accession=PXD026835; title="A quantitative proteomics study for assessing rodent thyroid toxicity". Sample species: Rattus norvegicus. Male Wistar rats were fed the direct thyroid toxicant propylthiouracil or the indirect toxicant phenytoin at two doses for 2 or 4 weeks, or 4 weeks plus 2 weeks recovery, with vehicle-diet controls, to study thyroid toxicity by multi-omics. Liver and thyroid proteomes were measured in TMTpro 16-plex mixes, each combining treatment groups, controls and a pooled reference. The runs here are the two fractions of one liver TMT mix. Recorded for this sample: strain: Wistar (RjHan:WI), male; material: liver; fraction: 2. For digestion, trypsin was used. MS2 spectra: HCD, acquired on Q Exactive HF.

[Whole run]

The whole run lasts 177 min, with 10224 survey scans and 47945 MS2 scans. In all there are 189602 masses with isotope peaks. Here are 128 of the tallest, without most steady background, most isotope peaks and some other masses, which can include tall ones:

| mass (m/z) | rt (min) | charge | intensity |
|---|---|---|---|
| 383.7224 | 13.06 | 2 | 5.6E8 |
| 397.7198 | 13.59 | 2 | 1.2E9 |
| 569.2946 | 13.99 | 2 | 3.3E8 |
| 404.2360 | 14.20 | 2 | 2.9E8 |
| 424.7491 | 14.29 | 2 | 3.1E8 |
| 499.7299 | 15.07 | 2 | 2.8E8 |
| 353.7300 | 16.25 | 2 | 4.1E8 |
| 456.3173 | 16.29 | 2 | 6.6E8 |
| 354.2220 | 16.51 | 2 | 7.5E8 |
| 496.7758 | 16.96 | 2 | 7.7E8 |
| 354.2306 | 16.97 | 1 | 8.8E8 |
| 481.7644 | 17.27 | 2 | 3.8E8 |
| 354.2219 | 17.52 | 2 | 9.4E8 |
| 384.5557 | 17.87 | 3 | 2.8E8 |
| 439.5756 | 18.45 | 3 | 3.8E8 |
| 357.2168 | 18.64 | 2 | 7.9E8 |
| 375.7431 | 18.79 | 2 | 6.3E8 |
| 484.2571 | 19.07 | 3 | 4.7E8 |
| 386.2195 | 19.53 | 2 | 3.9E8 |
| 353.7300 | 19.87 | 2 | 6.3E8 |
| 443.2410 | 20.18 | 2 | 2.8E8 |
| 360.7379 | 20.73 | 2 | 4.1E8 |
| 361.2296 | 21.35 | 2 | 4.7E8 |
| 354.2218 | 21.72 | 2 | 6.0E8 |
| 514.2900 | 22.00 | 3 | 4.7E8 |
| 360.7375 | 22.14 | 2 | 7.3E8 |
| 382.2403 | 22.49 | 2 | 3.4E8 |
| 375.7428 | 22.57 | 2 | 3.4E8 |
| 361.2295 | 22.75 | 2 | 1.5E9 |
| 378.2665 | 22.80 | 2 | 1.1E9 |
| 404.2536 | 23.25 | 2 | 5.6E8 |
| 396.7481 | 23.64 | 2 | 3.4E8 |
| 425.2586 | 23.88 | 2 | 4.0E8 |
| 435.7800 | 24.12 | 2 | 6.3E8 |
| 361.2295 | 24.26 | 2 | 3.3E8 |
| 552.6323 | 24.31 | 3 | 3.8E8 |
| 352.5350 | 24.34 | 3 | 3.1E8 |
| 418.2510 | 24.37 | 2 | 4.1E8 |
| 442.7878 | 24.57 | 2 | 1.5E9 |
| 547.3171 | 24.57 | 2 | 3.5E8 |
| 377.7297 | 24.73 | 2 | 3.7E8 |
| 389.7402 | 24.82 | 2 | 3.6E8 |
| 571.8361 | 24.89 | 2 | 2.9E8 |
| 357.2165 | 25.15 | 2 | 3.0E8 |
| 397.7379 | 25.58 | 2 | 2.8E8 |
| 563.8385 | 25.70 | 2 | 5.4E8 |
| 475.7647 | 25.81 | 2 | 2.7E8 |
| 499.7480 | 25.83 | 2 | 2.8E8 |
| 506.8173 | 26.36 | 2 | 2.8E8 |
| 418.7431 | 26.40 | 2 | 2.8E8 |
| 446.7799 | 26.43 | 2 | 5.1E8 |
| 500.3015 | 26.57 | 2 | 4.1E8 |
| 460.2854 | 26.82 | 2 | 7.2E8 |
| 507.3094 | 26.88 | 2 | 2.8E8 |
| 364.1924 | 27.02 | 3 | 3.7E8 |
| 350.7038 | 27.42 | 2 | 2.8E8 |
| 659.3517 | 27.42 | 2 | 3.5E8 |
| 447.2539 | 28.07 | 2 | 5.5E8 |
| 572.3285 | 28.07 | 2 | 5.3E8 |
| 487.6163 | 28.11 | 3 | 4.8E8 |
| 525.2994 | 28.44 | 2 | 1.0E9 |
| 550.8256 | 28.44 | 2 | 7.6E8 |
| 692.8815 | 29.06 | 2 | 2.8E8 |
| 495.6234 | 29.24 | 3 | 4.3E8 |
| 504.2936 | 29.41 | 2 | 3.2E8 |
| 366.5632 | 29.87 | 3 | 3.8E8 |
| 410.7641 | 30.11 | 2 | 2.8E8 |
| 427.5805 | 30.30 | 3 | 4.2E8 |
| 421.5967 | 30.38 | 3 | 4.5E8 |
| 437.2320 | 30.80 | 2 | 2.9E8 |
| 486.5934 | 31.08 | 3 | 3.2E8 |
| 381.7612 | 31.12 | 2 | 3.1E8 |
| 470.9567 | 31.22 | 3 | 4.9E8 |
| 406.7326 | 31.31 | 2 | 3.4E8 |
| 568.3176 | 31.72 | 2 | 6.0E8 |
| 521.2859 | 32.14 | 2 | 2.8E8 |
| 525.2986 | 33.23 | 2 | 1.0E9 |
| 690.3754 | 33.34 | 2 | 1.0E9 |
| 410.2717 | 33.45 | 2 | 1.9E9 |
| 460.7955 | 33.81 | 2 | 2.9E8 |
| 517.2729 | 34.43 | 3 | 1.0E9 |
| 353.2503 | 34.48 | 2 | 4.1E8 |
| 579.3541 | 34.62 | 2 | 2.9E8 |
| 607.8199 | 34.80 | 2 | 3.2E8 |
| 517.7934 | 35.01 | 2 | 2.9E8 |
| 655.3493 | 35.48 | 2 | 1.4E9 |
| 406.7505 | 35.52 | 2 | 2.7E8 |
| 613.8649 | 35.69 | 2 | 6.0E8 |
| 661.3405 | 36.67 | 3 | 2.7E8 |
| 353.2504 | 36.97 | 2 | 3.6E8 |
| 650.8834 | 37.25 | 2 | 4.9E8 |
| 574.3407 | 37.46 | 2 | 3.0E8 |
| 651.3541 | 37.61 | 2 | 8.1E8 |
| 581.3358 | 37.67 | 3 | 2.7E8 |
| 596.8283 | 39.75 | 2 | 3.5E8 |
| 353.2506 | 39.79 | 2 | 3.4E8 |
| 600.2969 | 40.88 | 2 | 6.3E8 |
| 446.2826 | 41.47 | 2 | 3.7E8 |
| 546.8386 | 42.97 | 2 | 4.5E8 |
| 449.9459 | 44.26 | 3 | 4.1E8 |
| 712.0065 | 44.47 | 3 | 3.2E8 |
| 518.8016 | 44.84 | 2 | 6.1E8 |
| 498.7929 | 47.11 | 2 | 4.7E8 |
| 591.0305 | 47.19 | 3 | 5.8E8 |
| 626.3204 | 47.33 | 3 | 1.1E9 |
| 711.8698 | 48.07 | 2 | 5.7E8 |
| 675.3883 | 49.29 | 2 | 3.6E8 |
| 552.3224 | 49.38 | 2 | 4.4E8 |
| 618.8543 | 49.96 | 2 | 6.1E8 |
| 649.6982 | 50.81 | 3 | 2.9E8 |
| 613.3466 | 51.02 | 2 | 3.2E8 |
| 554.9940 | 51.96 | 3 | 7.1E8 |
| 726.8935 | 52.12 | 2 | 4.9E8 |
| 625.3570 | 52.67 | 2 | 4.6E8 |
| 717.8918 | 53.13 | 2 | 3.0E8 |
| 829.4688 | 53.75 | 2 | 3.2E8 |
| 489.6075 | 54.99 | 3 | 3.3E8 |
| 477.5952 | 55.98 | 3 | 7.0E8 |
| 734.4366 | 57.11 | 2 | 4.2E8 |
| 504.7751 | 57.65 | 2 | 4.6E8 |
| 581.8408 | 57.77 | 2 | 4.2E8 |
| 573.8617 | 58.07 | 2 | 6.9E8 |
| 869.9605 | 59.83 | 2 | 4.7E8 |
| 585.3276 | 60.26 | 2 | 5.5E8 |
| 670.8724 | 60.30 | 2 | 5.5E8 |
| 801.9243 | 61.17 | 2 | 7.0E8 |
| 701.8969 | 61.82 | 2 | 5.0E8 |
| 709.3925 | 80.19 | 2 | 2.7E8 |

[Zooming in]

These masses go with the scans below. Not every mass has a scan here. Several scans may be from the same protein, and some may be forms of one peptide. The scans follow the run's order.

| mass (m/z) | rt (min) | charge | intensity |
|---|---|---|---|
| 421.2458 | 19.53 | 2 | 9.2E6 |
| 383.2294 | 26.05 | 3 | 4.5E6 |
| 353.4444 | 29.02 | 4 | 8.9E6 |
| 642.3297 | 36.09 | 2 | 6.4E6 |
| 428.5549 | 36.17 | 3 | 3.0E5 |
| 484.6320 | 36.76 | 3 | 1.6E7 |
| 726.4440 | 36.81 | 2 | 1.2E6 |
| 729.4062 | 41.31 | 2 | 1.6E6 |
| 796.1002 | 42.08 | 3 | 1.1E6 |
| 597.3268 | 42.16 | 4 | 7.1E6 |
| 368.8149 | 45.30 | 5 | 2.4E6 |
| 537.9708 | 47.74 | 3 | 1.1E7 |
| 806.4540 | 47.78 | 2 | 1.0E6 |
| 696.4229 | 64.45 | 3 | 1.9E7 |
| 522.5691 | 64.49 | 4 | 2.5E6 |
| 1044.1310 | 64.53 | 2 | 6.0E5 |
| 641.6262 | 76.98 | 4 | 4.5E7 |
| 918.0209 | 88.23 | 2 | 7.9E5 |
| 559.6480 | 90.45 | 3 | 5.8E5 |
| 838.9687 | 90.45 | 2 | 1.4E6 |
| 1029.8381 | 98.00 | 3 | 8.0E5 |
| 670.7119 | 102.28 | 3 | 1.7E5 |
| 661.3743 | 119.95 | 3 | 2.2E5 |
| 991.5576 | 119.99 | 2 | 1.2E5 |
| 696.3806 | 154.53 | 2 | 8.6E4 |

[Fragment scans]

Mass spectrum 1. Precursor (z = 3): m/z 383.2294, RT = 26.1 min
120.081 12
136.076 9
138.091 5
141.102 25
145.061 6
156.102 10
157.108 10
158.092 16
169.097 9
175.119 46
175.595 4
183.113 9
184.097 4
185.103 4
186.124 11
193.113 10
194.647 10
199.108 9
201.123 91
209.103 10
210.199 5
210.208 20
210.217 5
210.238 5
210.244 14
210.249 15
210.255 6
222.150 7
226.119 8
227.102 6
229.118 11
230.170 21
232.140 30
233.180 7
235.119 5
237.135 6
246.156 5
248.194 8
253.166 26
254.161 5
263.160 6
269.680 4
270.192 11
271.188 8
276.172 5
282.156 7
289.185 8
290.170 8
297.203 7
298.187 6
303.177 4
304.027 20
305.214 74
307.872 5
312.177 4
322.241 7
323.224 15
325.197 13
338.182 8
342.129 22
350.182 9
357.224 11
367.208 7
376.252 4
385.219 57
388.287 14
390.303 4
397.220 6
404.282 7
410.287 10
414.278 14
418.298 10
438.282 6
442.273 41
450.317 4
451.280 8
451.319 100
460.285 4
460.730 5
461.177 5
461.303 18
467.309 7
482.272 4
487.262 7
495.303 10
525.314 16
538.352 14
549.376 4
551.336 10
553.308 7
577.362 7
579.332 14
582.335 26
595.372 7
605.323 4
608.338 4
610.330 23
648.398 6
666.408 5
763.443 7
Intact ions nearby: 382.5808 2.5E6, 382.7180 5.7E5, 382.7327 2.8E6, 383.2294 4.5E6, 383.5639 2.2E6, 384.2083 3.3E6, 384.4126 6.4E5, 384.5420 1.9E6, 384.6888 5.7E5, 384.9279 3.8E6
Call: DLRPAGSK[+304.2071]
ID confidence: strong
Assignments: b3^2 at 193.11; a2 at 201.12; internal PAG at 226.12; b2 at 229.12; y2^2 at 269.68; y3-18^2 at 289.19; y3^2 at 298.19; cleaved tag at 305.21; y4-17^2 at 325.20; a3 at 357.22; b3-18 at 367.21; b3 at 385.22; internal LRPA at 438.28; y6-18^2 at 451.28; y1 at 451.32; y6^2 at 460.29; b4 at 482.27; a5 at 525.31; y2 at 538.35; b5 at 553.31; y3-18 at 577.36; a6 at 582.34; y3 at 595.37; b6 at 610.33; y4-18 at 648.40; y4 at 666.41

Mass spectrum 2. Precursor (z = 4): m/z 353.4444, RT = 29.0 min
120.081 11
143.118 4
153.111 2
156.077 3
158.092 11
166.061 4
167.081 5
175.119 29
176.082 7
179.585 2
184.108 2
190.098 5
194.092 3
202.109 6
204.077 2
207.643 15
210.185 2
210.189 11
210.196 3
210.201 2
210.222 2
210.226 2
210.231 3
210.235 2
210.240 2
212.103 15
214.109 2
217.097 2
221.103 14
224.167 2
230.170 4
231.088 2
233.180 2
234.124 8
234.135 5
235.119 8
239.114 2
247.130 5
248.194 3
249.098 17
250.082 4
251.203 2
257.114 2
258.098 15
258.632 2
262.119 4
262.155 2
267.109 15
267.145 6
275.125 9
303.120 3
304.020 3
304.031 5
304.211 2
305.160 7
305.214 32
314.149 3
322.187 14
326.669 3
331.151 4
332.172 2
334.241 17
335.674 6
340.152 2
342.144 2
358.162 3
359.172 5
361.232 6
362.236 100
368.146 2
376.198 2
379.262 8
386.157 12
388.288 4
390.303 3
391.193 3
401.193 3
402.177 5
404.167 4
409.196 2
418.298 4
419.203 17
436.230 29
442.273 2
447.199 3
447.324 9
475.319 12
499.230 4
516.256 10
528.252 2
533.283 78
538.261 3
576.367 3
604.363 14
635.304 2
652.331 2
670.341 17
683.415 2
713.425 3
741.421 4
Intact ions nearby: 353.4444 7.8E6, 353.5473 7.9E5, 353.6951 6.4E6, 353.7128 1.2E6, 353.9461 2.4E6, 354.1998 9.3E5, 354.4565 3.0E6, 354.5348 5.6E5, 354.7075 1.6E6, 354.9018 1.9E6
Call: [+304.2071]-GIEHHPNFR
ID confidence: very strong
Assignments: imm. F at 120.08; y1-17 at 158.09; y1 at 175.12; internal PN-28 at 184.11; internal PN at 212.10; internal NF-28 at 234.12; internal HP at 235.12; internal EH-28 at 239.11; internal HH-28 at 247.13; internal EH-18 at 249.10; y4-17^2 at 258.63; internal NF at 262.12; internal EH at 267.11; y4^2 at 267.15; internal HH at 275.13; y2-17 at 305.16; cleaved tag at 305.21; y2 at 322.19; a1 at 334.24; y5^2 at 335.67; internal PNF at 359.17; b1 at 362.24; internal EHH-18 at 386.16; internal EHH at 404.17; y3-17 at 419.20; y3 at 436.23; a2 at 447.32; b2 at 475.32; y4-17 at 516.26; y4 at 533.28; a3 at 576.37; b3 at 604.36; y5 at 670.34; a4 at 713.43; b4 at 741.42

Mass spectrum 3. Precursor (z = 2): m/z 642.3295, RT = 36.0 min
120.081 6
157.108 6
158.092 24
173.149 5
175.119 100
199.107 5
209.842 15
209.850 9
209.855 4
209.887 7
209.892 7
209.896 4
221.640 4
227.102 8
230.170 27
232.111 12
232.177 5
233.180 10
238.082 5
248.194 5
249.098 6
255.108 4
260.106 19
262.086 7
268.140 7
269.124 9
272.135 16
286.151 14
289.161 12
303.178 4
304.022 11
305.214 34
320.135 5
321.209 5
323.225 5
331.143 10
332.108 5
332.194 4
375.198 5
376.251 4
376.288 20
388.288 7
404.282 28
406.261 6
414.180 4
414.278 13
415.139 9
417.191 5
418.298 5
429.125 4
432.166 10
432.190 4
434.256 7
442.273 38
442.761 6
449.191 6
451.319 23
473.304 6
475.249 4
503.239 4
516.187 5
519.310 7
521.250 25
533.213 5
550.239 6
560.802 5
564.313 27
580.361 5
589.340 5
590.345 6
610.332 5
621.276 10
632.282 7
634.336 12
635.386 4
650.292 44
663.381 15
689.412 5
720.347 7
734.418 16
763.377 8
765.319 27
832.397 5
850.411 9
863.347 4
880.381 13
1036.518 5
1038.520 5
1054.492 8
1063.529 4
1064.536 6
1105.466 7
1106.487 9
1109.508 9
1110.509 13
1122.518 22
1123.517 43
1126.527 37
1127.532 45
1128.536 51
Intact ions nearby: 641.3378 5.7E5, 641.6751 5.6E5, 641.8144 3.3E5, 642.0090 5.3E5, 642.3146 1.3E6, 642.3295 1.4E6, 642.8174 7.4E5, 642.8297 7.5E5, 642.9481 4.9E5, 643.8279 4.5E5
Call: [+304.2071]-VC[+57.0215]VATC[+57.0215]NR
ID confidence: very strong
Assignments: y1-18 at 157.11; y1-17 at 158.09; y1 at 175.12; y2-17 at 272.14; y2 at 289.16; cleaved tag at 305.21; internal C[+57.0215]VA at 331.14; a1 at 376.29; b1 at 404.28; y3-17 at 432.17; internal C[+57.0215]VAT at 432.19; y3 at 449.19; y4-17 at 533.21; y4 at 550.24; b2 at 564.31; y5 at 621.28; a3 at 635.39; b3 at 663.38; y6 at 720.35; b4 at 734.42; y7-17 at 863.35; y7 at 880.38
Likely co-fragmented peptide: [+304.2071]-VDDESMQR (2+, m/z 642.31): y2 at 303.18; b2 at 519.31; y4 at 521.25; b3 at 634.34; y5 at 650.29; b4 at 763.38; y6 at 765.32; b5 at 850.41; b7 at 1109.51

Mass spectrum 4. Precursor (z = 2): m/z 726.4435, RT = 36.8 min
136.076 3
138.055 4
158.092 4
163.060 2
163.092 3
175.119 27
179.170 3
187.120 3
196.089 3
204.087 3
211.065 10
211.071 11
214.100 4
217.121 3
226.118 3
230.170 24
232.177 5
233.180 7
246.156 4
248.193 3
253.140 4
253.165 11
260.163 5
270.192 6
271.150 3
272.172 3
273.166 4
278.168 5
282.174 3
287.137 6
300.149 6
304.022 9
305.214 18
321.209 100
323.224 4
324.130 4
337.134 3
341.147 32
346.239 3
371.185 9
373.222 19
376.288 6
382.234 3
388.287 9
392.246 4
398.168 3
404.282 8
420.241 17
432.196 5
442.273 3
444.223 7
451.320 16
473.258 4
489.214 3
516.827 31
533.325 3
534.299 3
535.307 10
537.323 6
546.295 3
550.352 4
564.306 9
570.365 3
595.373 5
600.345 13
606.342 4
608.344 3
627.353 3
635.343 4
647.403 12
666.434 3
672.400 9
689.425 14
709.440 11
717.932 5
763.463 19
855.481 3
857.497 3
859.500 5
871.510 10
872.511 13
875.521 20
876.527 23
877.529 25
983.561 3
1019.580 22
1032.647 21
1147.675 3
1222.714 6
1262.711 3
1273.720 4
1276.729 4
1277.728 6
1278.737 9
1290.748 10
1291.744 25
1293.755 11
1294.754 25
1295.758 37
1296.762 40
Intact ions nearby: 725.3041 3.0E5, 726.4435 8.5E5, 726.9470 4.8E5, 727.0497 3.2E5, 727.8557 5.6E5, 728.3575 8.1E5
Compared with scan 1, the neutral mass is about 304.21 Da heavier. Shared peaks include scan 1's y1 and y3. Moved by the same mass: that scan's b2 to 533.33, b3 to 689.43.
Call: [+304.2071]-DLRPAGSK[+304.2071]
ID confidence: strong
Assignments: cleaved tag at 305.21; y5^2 at 382.23; a1 at 392.25; b1 at 420.24; y1 at 451.32; y7^2 at 516.83; b2 at 533.33; y3 at 595.37; b3-17 at 672.40; b3 at 689.43; precursor-17^2 at 717.93; y5 at 763.46; b7-18 at 983.56; y7 at 1032.65

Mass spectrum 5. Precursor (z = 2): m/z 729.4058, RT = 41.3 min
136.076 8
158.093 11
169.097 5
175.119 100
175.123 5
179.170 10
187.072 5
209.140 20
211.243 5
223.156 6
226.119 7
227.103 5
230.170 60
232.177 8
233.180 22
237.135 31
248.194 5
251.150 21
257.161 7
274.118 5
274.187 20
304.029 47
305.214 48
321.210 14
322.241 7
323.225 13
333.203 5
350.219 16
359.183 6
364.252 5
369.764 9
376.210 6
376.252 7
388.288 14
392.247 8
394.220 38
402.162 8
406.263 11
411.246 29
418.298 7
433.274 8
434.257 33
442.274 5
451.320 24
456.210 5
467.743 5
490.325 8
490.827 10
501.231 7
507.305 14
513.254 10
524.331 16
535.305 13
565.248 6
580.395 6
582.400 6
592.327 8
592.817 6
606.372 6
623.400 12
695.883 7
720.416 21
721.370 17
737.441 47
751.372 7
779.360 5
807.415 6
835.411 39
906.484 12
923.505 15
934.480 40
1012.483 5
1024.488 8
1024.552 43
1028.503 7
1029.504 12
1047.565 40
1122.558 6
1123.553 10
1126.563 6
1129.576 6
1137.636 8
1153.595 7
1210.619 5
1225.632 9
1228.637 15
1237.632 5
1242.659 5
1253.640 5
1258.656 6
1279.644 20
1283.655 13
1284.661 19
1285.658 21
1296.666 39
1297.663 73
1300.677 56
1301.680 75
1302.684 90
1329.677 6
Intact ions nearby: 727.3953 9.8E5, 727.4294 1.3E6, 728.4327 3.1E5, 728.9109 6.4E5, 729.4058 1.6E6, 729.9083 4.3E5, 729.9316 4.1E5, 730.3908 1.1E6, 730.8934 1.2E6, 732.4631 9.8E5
Call: [+304.2071]-ETGENVLHVR
ID confidence: very strong
Assignments: y1-17 at 158.09; y1 at 175.12; y2-17 at 257.16; y2 at 274.19; cleaved tag at 305.21; internal VLH at 350.22; y3-17 at 394.22; internal TGEN at 402.16; a1 at 406.26; y3 at 411.25; b1 at 434.26; a2 at 507.31; y4 at 524.33; b2 at 535.31; b3 at 592.33; b8^2 at 592.82; y5-17 at 606.37; y5 at 623.40; y6-17 at 720.42; b4 at 721.37; y6 at 737.44; a5 at 807.42; b5 at 835.41; y8-17 at 906.48; y8 at 923.51; b6 at 934.48; y9 at 1024.55; b7 at 1047.57

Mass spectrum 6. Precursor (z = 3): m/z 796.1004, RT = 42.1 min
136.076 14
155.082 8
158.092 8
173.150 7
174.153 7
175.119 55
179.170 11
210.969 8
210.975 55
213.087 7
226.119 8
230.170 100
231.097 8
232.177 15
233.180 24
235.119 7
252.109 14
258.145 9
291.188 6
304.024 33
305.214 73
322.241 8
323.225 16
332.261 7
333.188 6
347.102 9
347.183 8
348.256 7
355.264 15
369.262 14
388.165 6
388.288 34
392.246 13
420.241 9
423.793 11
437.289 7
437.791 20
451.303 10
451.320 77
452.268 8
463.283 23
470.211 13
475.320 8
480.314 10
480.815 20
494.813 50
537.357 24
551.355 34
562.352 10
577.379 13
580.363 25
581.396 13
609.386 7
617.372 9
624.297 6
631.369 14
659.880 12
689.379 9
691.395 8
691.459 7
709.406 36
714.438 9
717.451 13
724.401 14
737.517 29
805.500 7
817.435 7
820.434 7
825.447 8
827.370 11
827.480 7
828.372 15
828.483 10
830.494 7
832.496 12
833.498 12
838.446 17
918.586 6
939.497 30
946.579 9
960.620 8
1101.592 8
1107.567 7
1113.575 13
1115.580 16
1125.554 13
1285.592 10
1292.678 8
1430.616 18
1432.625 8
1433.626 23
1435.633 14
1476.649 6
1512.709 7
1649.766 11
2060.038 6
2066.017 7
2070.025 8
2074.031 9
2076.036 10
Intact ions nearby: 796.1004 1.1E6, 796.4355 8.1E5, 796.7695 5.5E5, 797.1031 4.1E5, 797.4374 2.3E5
Call: [+304.2071]-K[+304.2071]HNLC[+57.0215]GETEEEK[+304.2071]
ID confidence: very strong
Assignments: cleaved tag at 305.21; internal C[+57.0215]GE at 347.10; b1^2 at 369.26; internal NLC[+57.0215] at 388.17; b2^2 at 437.79; y1 at 451.32; b3^2 at 494.81; b4^2 at 551.36; y2-18 at 562.35; y2 at 580.36; b5^2 at 631.37; b6^2 at 659.88; y3-18 at 691.40; y3 at 709.41; b7^2 at 724.40; b1 at 737.52; y4-18 at 820.43; y4 at 838.45; y5 at 939.50; a3 at 960.62; y7 at 1125.55; y8 at 1285.59; y10 at 1512.71; y11 at 1649.77

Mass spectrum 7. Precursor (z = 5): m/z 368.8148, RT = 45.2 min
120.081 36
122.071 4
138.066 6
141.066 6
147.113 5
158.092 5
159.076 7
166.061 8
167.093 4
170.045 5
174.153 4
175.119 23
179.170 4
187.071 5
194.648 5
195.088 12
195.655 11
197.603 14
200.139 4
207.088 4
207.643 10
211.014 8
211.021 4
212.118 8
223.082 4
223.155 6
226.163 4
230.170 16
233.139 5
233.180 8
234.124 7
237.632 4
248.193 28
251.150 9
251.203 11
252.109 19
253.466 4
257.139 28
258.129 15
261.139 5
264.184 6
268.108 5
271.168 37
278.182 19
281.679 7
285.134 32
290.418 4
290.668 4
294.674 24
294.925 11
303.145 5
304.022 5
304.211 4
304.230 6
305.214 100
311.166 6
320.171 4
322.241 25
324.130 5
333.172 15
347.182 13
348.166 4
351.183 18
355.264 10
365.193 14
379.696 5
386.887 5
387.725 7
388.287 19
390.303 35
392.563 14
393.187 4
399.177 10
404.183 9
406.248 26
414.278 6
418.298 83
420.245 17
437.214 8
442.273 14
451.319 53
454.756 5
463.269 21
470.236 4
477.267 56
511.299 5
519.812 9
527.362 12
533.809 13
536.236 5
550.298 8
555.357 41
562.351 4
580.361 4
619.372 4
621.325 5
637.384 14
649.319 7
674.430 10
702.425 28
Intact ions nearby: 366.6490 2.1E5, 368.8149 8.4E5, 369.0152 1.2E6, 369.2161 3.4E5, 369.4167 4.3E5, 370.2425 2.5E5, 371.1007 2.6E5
Call: [+304.2071]-IHFHNLHGEK[+304.2071]
ID confidence: very strong
Assignments: imm. F at 120.08; y1^2 at 226.16; b2^2 at 278.18; y2-18^2 at 281.68; cleaved tag at 305.21; internal HGE at 324.13; internal HNL at 365.19; y4^2 at 387.73; a1 at 390.30; internal FHN at 399.18; b1 at 418.30; b4^2 at 420.25; internal LHGE at 437.21; y1 at 451.32; b5^2 at 477.27; a2 at 527.36; b6^2 at 533.81; internal HFHN at 536.24; b2 at 555.36; y2-18 at 562.35; y2 at 580.36; y3-18 at 619.37; y3 at 637.38; a3 at 674.43; b3 at 702.43

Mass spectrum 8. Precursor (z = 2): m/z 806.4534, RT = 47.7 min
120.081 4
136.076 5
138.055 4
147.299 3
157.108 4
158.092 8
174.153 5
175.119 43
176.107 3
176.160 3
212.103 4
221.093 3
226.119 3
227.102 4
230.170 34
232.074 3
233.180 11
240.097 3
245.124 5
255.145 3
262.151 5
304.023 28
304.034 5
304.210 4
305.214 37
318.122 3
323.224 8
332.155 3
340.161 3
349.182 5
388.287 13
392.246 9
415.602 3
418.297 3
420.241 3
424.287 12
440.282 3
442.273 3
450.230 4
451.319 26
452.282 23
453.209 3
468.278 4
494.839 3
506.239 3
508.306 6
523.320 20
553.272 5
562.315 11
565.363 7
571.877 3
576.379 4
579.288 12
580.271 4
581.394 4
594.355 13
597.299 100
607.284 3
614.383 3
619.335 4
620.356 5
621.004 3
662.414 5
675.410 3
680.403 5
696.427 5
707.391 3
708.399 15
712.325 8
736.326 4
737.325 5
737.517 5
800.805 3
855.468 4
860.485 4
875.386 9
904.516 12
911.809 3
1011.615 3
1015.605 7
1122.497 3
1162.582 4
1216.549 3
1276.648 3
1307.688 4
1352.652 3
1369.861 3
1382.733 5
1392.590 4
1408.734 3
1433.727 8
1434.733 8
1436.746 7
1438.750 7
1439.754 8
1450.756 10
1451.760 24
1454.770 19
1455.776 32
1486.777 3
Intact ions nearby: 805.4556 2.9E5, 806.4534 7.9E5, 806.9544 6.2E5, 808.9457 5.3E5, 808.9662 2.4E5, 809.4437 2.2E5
Call: [+304.2071]-K[+304.2071]YDFTSSR
ID confidence: very strong
Assignments: imm. F at 120.08; imm. Y at 136.08; y1-18 at 157.11; y1-17 at 158.09; y1 at 175.12; y2-17 at 245.12; y2 at 262.15; cleaved tag at 305.21; y3-17 at 332.16; y3 at 349.18; y4 at 450.23; y5-18 at 579.29; y5-17 at 580.27; y5 at 597.30; y6 at 712.33; b1 at 737.52; y7 at 875.39; b3 at 1015.61

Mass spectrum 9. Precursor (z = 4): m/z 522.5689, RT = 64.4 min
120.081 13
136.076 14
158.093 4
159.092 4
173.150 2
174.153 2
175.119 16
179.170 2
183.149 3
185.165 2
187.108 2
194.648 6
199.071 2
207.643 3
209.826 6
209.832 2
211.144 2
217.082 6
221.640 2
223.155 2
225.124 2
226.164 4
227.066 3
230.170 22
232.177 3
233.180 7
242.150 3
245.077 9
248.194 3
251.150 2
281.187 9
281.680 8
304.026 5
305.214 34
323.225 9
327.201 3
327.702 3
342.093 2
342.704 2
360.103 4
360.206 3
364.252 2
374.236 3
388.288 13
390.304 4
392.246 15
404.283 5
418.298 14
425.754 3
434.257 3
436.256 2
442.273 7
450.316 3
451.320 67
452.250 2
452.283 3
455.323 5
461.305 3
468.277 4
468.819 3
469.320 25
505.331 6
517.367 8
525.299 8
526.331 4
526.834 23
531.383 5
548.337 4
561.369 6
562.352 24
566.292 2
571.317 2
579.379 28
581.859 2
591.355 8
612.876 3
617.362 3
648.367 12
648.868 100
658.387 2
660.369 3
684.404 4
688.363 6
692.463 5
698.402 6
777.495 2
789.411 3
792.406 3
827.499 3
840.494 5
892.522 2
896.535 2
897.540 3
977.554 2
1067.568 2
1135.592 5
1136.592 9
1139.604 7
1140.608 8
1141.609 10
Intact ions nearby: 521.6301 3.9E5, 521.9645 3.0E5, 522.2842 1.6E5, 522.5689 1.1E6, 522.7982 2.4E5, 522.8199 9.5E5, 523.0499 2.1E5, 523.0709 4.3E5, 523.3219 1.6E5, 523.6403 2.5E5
Call: [+304.2071]-SLK[+304.2071]DEDVLQK[+304.2071]
ID confidence: very strong
Assignments: internal DE-28 at 217.08; y1^2 at 226.16; internal DE-18 at 227.07; internal LQ at 242.15; internal DE at 245.08; y2-17^2 at 281.68; cleaved tag at 305.21; internal DED-18 at 342.09; internal DED at 360.10; a1 at 364.25; b1 at 392.25; y1 at 451.32; b3^2 at 469.32; b2 at 505.33; b4^2 at 526.83; internal K[+304.2071]D at 548.34; y2-18 at 561.37; y2-17 at 562.35; y2 at 579.38; b5^2 at 591.36; b6^2 at 648.87; y3 at 692.46; b7^2 at 698.40; internal K[+304.2071]DED at 792.41

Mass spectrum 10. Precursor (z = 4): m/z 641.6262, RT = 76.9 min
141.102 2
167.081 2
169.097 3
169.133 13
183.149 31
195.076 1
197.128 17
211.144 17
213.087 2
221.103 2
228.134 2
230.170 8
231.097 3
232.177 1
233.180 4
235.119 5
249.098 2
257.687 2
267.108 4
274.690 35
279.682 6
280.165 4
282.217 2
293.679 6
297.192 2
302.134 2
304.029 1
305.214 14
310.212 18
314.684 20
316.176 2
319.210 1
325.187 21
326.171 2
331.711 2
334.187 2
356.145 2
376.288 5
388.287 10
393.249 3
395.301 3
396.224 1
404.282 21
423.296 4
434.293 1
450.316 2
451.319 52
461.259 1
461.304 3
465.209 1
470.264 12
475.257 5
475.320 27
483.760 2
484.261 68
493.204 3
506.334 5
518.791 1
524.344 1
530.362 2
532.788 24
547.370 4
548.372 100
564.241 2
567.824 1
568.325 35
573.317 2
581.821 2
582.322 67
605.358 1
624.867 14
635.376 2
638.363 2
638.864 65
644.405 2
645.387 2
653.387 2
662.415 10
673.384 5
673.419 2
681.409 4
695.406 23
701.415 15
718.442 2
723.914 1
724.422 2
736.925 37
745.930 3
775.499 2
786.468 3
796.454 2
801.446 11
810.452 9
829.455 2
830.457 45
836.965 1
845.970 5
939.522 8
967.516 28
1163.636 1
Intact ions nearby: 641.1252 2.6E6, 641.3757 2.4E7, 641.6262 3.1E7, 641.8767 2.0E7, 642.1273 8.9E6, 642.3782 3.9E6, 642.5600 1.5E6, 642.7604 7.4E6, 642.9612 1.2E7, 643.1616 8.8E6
Call: unassigned

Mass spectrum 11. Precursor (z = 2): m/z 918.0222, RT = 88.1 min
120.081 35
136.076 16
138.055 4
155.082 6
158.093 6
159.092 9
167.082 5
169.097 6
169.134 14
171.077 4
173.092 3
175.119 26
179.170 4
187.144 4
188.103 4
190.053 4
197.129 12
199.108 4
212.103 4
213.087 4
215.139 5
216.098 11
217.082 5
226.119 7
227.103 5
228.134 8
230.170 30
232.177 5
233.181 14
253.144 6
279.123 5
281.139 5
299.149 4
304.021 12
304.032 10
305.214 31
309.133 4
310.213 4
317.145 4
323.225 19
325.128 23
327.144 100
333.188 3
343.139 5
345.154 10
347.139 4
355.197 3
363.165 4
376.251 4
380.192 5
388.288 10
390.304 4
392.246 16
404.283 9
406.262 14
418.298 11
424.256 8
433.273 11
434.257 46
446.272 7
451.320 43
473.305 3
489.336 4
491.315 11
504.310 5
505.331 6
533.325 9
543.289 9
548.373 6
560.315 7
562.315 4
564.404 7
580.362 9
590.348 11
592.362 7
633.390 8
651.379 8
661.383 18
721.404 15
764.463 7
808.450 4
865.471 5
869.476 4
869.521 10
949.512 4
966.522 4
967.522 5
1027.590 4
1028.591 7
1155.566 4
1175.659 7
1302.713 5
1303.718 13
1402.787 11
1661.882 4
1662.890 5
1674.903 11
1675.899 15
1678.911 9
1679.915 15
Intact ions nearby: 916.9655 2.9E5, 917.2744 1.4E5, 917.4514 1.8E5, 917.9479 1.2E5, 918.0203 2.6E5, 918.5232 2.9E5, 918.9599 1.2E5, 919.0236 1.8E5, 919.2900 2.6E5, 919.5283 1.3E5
Call: [+304.2071]-EVGAFGTPVINLGTR
ID confidence: very strong
Assignments: imm. F at 120.08; y1-17 at 158.09; y1 at 175.12; internal VGA at 228.13; cleaved tag at 305.21; internal PVI at 310.21; y3 at 333.19; internal GTPV at 355.20; a1 at 406.26; internal PVIN at 424.26; b1 at 434.26; y4 at 446.27; a2 at 505.33; b2 at 533.33; y5-17 at 543.29; y5 at 560.32; b3 at 590.35; a4 at 633.39; b4 at 661.38; b5 at 808.45; b6 at 865.47; y8 at 869.52; b7 at 966.52; b7+i at 967.52; y10 at 1027.59; y13 at 1302.71

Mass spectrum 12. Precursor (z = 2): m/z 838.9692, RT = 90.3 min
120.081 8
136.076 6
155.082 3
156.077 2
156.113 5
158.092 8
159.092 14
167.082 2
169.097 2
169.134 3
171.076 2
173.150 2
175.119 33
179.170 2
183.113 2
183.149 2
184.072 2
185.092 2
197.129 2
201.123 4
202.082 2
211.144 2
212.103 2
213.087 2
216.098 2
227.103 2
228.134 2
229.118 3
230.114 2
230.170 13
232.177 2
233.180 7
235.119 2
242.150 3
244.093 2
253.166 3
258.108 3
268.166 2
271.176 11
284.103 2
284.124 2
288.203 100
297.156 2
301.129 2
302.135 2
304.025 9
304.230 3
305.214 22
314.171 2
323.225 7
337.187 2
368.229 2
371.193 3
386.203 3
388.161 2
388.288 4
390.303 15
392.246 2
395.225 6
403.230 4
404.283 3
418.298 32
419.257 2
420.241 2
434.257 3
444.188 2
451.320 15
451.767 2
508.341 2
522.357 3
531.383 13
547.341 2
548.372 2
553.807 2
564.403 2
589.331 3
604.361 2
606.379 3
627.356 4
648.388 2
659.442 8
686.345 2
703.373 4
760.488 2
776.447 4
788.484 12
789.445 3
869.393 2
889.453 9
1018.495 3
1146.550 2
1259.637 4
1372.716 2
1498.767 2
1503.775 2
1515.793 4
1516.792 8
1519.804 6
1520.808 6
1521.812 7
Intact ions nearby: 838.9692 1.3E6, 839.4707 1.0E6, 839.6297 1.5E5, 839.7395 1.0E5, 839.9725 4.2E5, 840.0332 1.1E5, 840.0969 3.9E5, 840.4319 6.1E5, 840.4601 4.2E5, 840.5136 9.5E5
Call: [+304.2071]-LIQEWNSVDLR
ID confidence: very strong
Assignments: y1-17 at 158.09; imm. W at 159.09; y1 at 175.12; internal NS-18 at 184.07; internal DL-28 at 201.12; internal NS at 202.08; internal DL at 229.12; internal QE-28 at 230.11; internal IQ at 242.15; internal QE at 258.11; y2-17 at 271.18; internal SVD-18 at 284.12; y2 at 288.20; internal WN at 301.13; internal SVD at 302.14; cleaved tag at 305.21; internal IQE at 371.19; y3-17 at 386.20; internal WNS at 388.16; a1 at 390.30; y3 at 403.23; b1 at 418.30; internal QEW at 444.19; b2 at 531.38; y5 at 589.33; b3 at 659.44; y6-17 at 686.35; y6 at 703.37; a4 at 760.49; b4 at 788.48; y7 at 889.45; y8 at 1018.50; y9 at 1146.55; y10 at 1259.64; b9-17 at 1372.72

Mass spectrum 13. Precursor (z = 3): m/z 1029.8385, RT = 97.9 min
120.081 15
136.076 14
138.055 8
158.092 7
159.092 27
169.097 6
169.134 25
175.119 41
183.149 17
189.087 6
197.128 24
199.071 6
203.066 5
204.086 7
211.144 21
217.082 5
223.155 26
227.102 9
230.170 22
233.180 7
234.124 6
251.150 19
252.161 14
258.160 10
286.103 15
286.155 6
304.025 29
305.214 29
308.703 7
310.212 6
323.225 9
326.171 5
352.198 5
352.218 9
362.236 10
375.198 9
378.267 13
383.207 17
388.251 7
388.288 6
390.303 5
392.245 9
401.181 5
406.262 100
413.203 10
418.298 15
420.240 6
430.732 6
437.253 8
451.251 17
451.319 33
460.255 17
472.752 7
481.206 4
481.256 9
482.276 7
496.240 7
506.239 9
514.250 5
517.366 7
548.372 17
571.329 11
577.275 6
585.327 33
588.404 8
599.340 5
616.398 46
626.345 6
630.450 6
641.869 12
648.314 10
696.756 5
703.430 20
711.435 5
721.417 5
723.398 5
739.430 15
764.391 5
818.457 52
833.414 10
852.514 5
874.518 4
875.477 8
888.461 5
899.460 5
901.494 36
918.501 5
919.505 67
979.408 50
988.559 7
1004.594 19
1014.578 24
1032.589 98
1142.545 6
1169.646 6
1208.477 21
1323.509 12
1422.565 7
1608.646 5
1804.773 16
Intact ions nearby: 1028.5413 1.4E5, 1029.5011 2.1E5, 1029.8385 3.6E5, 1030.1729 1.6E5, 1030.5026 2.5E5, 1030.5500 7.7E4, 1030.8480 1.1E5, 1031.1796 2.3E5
Call: [+304.2071]-TPLSDTLHLPVWVDNDGNC[+57.0215]AAMAER picked at isotope +1
ID confidence: very strong
Assignments: y1-17 at 158.09; imm. W at 159.09; internal PV-28 at 169.13; y1 at 175.12; internal PL-28 at 183.15; internal DT-28 at 189.09; internal PV at 197.13; internal DT-18 at 199.07; internal SD at 203.07; internal PL at 211.14; internal DT at 217.08; internal LH-28 at 223.16; internal LH at 251.15; internal VW-28 at 258.16; internal VW at 286.16; cleaved tag at 305.21; internal LPV at 310.21; internal TLH at 352.20; y3 at 375.20; a1 at 378.27; internal PVW at 383.21; internal WVD at 401.18; b1 at 406.26; internal PLSD at 413.20; y9-18^2 at 481.21; internal PVWV at 482.28; y4 at 506.24; internal PLSDT at 514.25; y5 at 577.28; b8^2 at 585.33; a3 at 588.40; b3 at 616.40; b9^2 at 641.87; y6 at 648.31; b4 at 703.43; b5 at 818.46; b6-18 at 901.49; b6 at 919.51; y9 at 979.41; a7 at 1004.59; b7-18 at 1014.58; b7 at 1032.59; b8 at 1169.65; y11 at 1208.48; y12 at 1323.51; y13 at 1422.57; y14 at 1608.65; y16 at 1804.77

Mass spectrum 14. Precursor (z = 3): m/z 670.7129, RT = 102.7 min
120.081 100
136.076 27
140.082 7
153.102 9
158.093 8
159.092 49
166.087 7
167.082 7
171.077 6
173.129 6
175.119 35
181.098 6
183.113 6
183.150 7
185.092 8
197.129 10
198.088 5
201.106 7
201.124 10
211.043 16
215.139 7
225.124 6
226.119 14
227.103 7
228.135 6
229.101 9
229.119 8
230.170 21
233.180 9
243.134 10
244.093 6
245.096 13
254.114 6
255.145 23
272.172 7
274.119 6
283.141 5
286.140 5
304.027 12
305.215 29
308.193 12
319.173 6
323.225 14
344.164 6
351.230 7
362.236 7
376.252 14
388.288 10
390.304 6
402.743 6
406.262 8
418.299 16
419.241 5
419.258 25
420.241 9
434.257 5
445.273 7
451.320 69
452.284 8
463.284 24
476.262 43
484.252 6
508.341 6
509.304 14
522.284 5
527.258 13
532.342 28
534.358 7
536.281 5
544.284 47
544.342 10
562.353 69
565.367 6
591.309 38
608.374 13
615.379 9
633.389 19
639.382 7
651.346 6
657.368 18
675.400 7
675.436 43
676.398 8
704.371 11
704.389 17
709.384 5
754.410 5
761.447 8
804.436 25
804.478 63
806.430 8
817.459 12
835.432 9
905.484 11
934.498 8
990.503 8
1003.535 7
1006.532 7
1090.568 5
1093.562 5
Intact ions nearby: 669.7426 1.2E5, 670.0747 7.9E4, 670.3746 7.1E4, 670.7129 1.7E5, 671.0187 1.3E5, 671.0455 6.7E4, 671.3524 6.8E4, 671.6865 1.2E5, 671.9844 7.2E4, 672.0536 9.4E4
Call: [+304.2071]-ASVLELSTTFLPQGSR
ID confidence: very strong
Assignments: imm. F at 120.08; y1-17 at 158.09; y1 at 175.12; internal PQG at 283.14; cleaved tag at 305.22; y3 at 319.17; b1 at 376.25; b2-18 at 445.27; b2 at 463.28; y5-17 at 527.26; a3 at 534.36; y5 at 544.28; b3-18 at 544.34; b3 at 562.35; y6 at 657.37; b4 at 675.44; y7 at 804.44; b5 at 804.48; y8 at 905.48; y9 at 1006.53; y10 at 1093.56
Likely co-fragmented peptide: [+304.2071]-NLTQC[+57.0215]SWLLDGFPR (3+, m/z 671.02): y2 at 272.17; y3 at 419.24; y4 at 476.26; b2 at 532.34; b3 at 633.39; y6 at 704.37; b4 at 761.45; y7 at 817.46; y8 at 1003.54; y9 at 1090.57

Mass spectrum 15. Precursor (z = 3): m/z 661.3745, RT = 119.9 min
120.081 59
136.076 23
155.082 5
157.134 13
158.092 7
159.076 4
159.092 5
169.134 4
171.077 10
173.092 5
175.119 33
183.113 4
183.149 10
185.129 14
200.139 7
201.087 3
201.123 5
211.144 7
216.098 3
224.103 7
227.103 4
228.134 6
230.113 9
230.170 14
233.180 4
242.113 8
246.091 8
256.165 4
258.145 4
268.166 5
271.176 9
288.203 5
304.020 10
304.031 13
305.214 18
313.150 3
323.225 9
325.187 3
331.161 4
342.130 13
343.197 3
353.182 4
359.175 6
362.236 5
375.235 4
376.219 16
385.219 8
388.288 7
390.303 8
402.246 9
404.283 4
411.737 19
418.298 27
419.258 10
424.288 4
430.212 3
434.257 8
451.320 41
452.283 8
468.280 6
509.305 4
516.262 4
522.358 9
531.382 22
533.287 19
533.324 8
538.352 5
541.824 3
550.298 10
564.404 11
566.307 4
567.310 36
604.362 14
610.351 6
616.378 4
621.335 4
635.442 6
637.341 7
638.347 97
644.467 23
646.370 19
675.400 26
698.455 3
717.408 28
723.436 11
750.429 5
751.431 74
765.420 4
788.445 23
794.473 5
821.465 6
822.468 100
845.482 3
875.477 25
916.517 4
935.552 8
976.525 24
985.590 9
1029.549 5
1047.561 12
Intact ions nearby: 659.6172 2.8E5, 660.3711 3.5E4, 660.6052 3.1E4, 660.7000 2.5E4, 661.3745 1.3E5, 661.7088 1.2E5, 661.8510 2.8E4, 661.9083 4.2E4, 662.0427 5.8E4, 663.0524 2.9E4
Call: [+304.2071]-FDALALATSAALMNIR
ID confidence: very strong
Assignments: imm. F at 120.08; internal AT-18 at 155.08; internal AL-28 at 157.13; y1-17 at 158.09; internal SA at 159.08; internal AT at 173.09; y1 at 175.12; internal AL at 185.13; internal NI-28 at 200.14; internal NI at 228.13; internal SAA at 230.11; internal MN at 246.09; internal ALA at 256.17; y2-17 at 271.18; y2 at 288.20; cleaved tag at 305.21; internal ATSA at 331.16; internal SAAL at 343.20; internal LMN at 359.18; y3-17 at 385.22; y3 at 402.25; a1 at 424.29; internal ALMN at 430.21; b1 at 452.28; y4-17 at 516.26; y4 at 533.29; b2 at 567.31; a3 at 610.35; b3 at 638.35; y5 at 646.37; y6 at 717.41; a4 at 723.44; b4 at 751.43; y7 at 788.45; a5 at 794.47; b5 at 822.47; y8 at 875.48; b6 at 935.55; y9 at 976.53; y10-18 at 1029.55; y10 at 1047.56

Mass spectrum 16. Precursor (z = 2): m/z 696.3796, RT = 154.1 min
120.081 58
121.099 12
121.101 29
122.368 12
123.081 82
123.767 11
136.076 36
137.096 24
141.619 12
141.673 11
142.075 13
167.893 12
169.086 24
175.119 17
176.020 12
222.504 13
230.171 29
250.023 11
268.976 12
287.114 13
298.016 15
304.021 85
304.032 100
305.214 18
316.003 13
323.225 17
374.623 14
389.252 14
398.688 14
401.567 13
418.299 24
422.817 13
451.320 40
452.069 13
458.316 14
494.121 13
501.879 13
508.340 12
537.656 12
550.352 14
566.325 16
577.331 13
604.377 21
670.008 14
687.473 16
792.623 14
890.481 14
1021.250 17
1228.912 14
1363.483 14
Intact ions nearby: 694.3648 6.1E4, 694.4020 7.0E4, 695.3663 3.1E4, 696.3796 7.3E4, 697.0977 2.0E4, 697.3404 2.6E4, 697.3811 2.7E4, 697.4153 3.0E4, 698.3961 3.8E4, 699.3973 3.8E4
Call: not identified

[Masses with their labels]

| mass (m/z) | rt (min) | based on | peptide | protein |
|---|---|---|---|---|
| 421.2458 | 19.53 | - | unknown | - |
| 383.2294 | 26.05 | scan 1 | DLRPAGSK[+304.2071] | Tecr |
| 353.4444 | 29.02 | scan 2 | [+304.2071]-GIEHHPNFR | Gne |
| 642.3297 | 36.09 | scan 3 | [+304.2071]-VC[+57.0215]VATC[+57.0215]NR | Gne |
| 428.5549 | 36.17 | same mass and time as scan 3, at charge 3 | [+304.2071]-VC[+57.0215]VATC[+57.0215]NR | Gne |
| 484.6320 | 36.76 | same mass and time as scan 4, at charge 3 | [+304.2071]-DLRPAGSK[+304.2071] | Tecr |
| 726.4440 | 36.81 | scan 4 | [+304.2071]-DLRPAGSK[+304.2071] | Tecr |
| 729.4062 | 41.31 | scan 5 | [+304.2071]-ETGENVLHVR | Gne |
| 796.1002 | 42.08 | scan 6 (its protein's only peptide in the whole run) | [+304.2071]-K[+304.2071]HNLC[+57.0215]GETEEEK[+304.2071] | Gstm4 (rests on one peptide) |
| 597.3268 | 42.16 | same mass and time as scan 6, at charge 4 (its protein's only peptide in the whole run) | [+304.2071]-K[+304.2071]HNLC[+57.0215]GETEEEK[+304.2071] | Gstm4 (rests on one peptide) |
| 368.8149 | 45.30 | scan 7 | [+304.2071]-IHFHNLHGEK[+304.2071] | RCG62303, isoform CRA_b (A6HCG8) |
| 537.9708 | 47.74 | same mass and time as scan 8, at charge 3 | [+304.2071]-K[+304.2071]YDFTSSR | Tecr |
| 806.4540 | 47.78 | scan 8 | [+304.2071]-K[+304.2071]YDFTSSR | Tecr |
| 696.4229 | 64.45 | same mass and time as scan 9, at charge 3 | [+304.2071]-SLK[+304.2071]DEDVLQK[+304.2071] | Tecr |
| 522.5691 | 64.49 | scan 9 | [+304.2071]-SLK[+304.2071]DEDVLQK[+304.2071] | Tecr |
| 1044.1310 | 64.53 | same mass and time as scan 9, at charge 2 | [+304.2071]-SLK[+304.2071]DEDVLQK[+304.2071] | Tecr |
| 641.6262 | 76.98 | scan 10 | unknown | - |
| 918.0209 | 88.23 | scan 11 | [+304.2071]-EVGAFGTPVINLGTR | Gne |
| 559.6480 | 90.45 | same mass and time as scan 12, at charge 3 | [+304.2071]-LIQEWNSVDLR | Gne |
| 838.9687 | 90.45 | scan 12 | [+304.2071]-LIQEWNSVDLR | Gne |
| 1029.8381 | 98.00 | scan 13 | [+304.2071]-TPLSDTLHLPVWVDNDGNC[+57.0215]AAMAER picked at isotope +1 | Gne |
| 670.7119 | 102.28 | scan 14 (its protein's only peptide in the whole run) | [+304.2071]-ASVLELSTTFLPQGSR | Gpam (rests on one peptide) |
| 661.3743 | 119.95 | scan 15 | [+304.2071]-FDALALATSAALMNIR | Gne |
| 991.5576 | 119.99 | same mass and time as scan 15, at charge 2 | [+304.2071]-FDALALATSAALMNIR | Gne |
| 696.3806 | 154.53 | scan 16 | unknown | - |

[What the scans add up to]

- Scans 1, 4, 8 and 9: 3 peptides of Very-long-chain enoyl-CoA reductase (Tecr, Q64232). These scans cover residues 58-67, 116-123 and 217-224 of its 308 residues.
- Scans 2, 3, 5, 11, 12, 13 and 15: 7 peptides of Bifunctional UDP-N-acetylglucosamine 2-epimerase/N-acetylmannosamine kinase (Gne, O35826). These scans cover residues 12-19, 114-129, 269-277, 307-321, 326-335 and 491-526 of its 722 residues.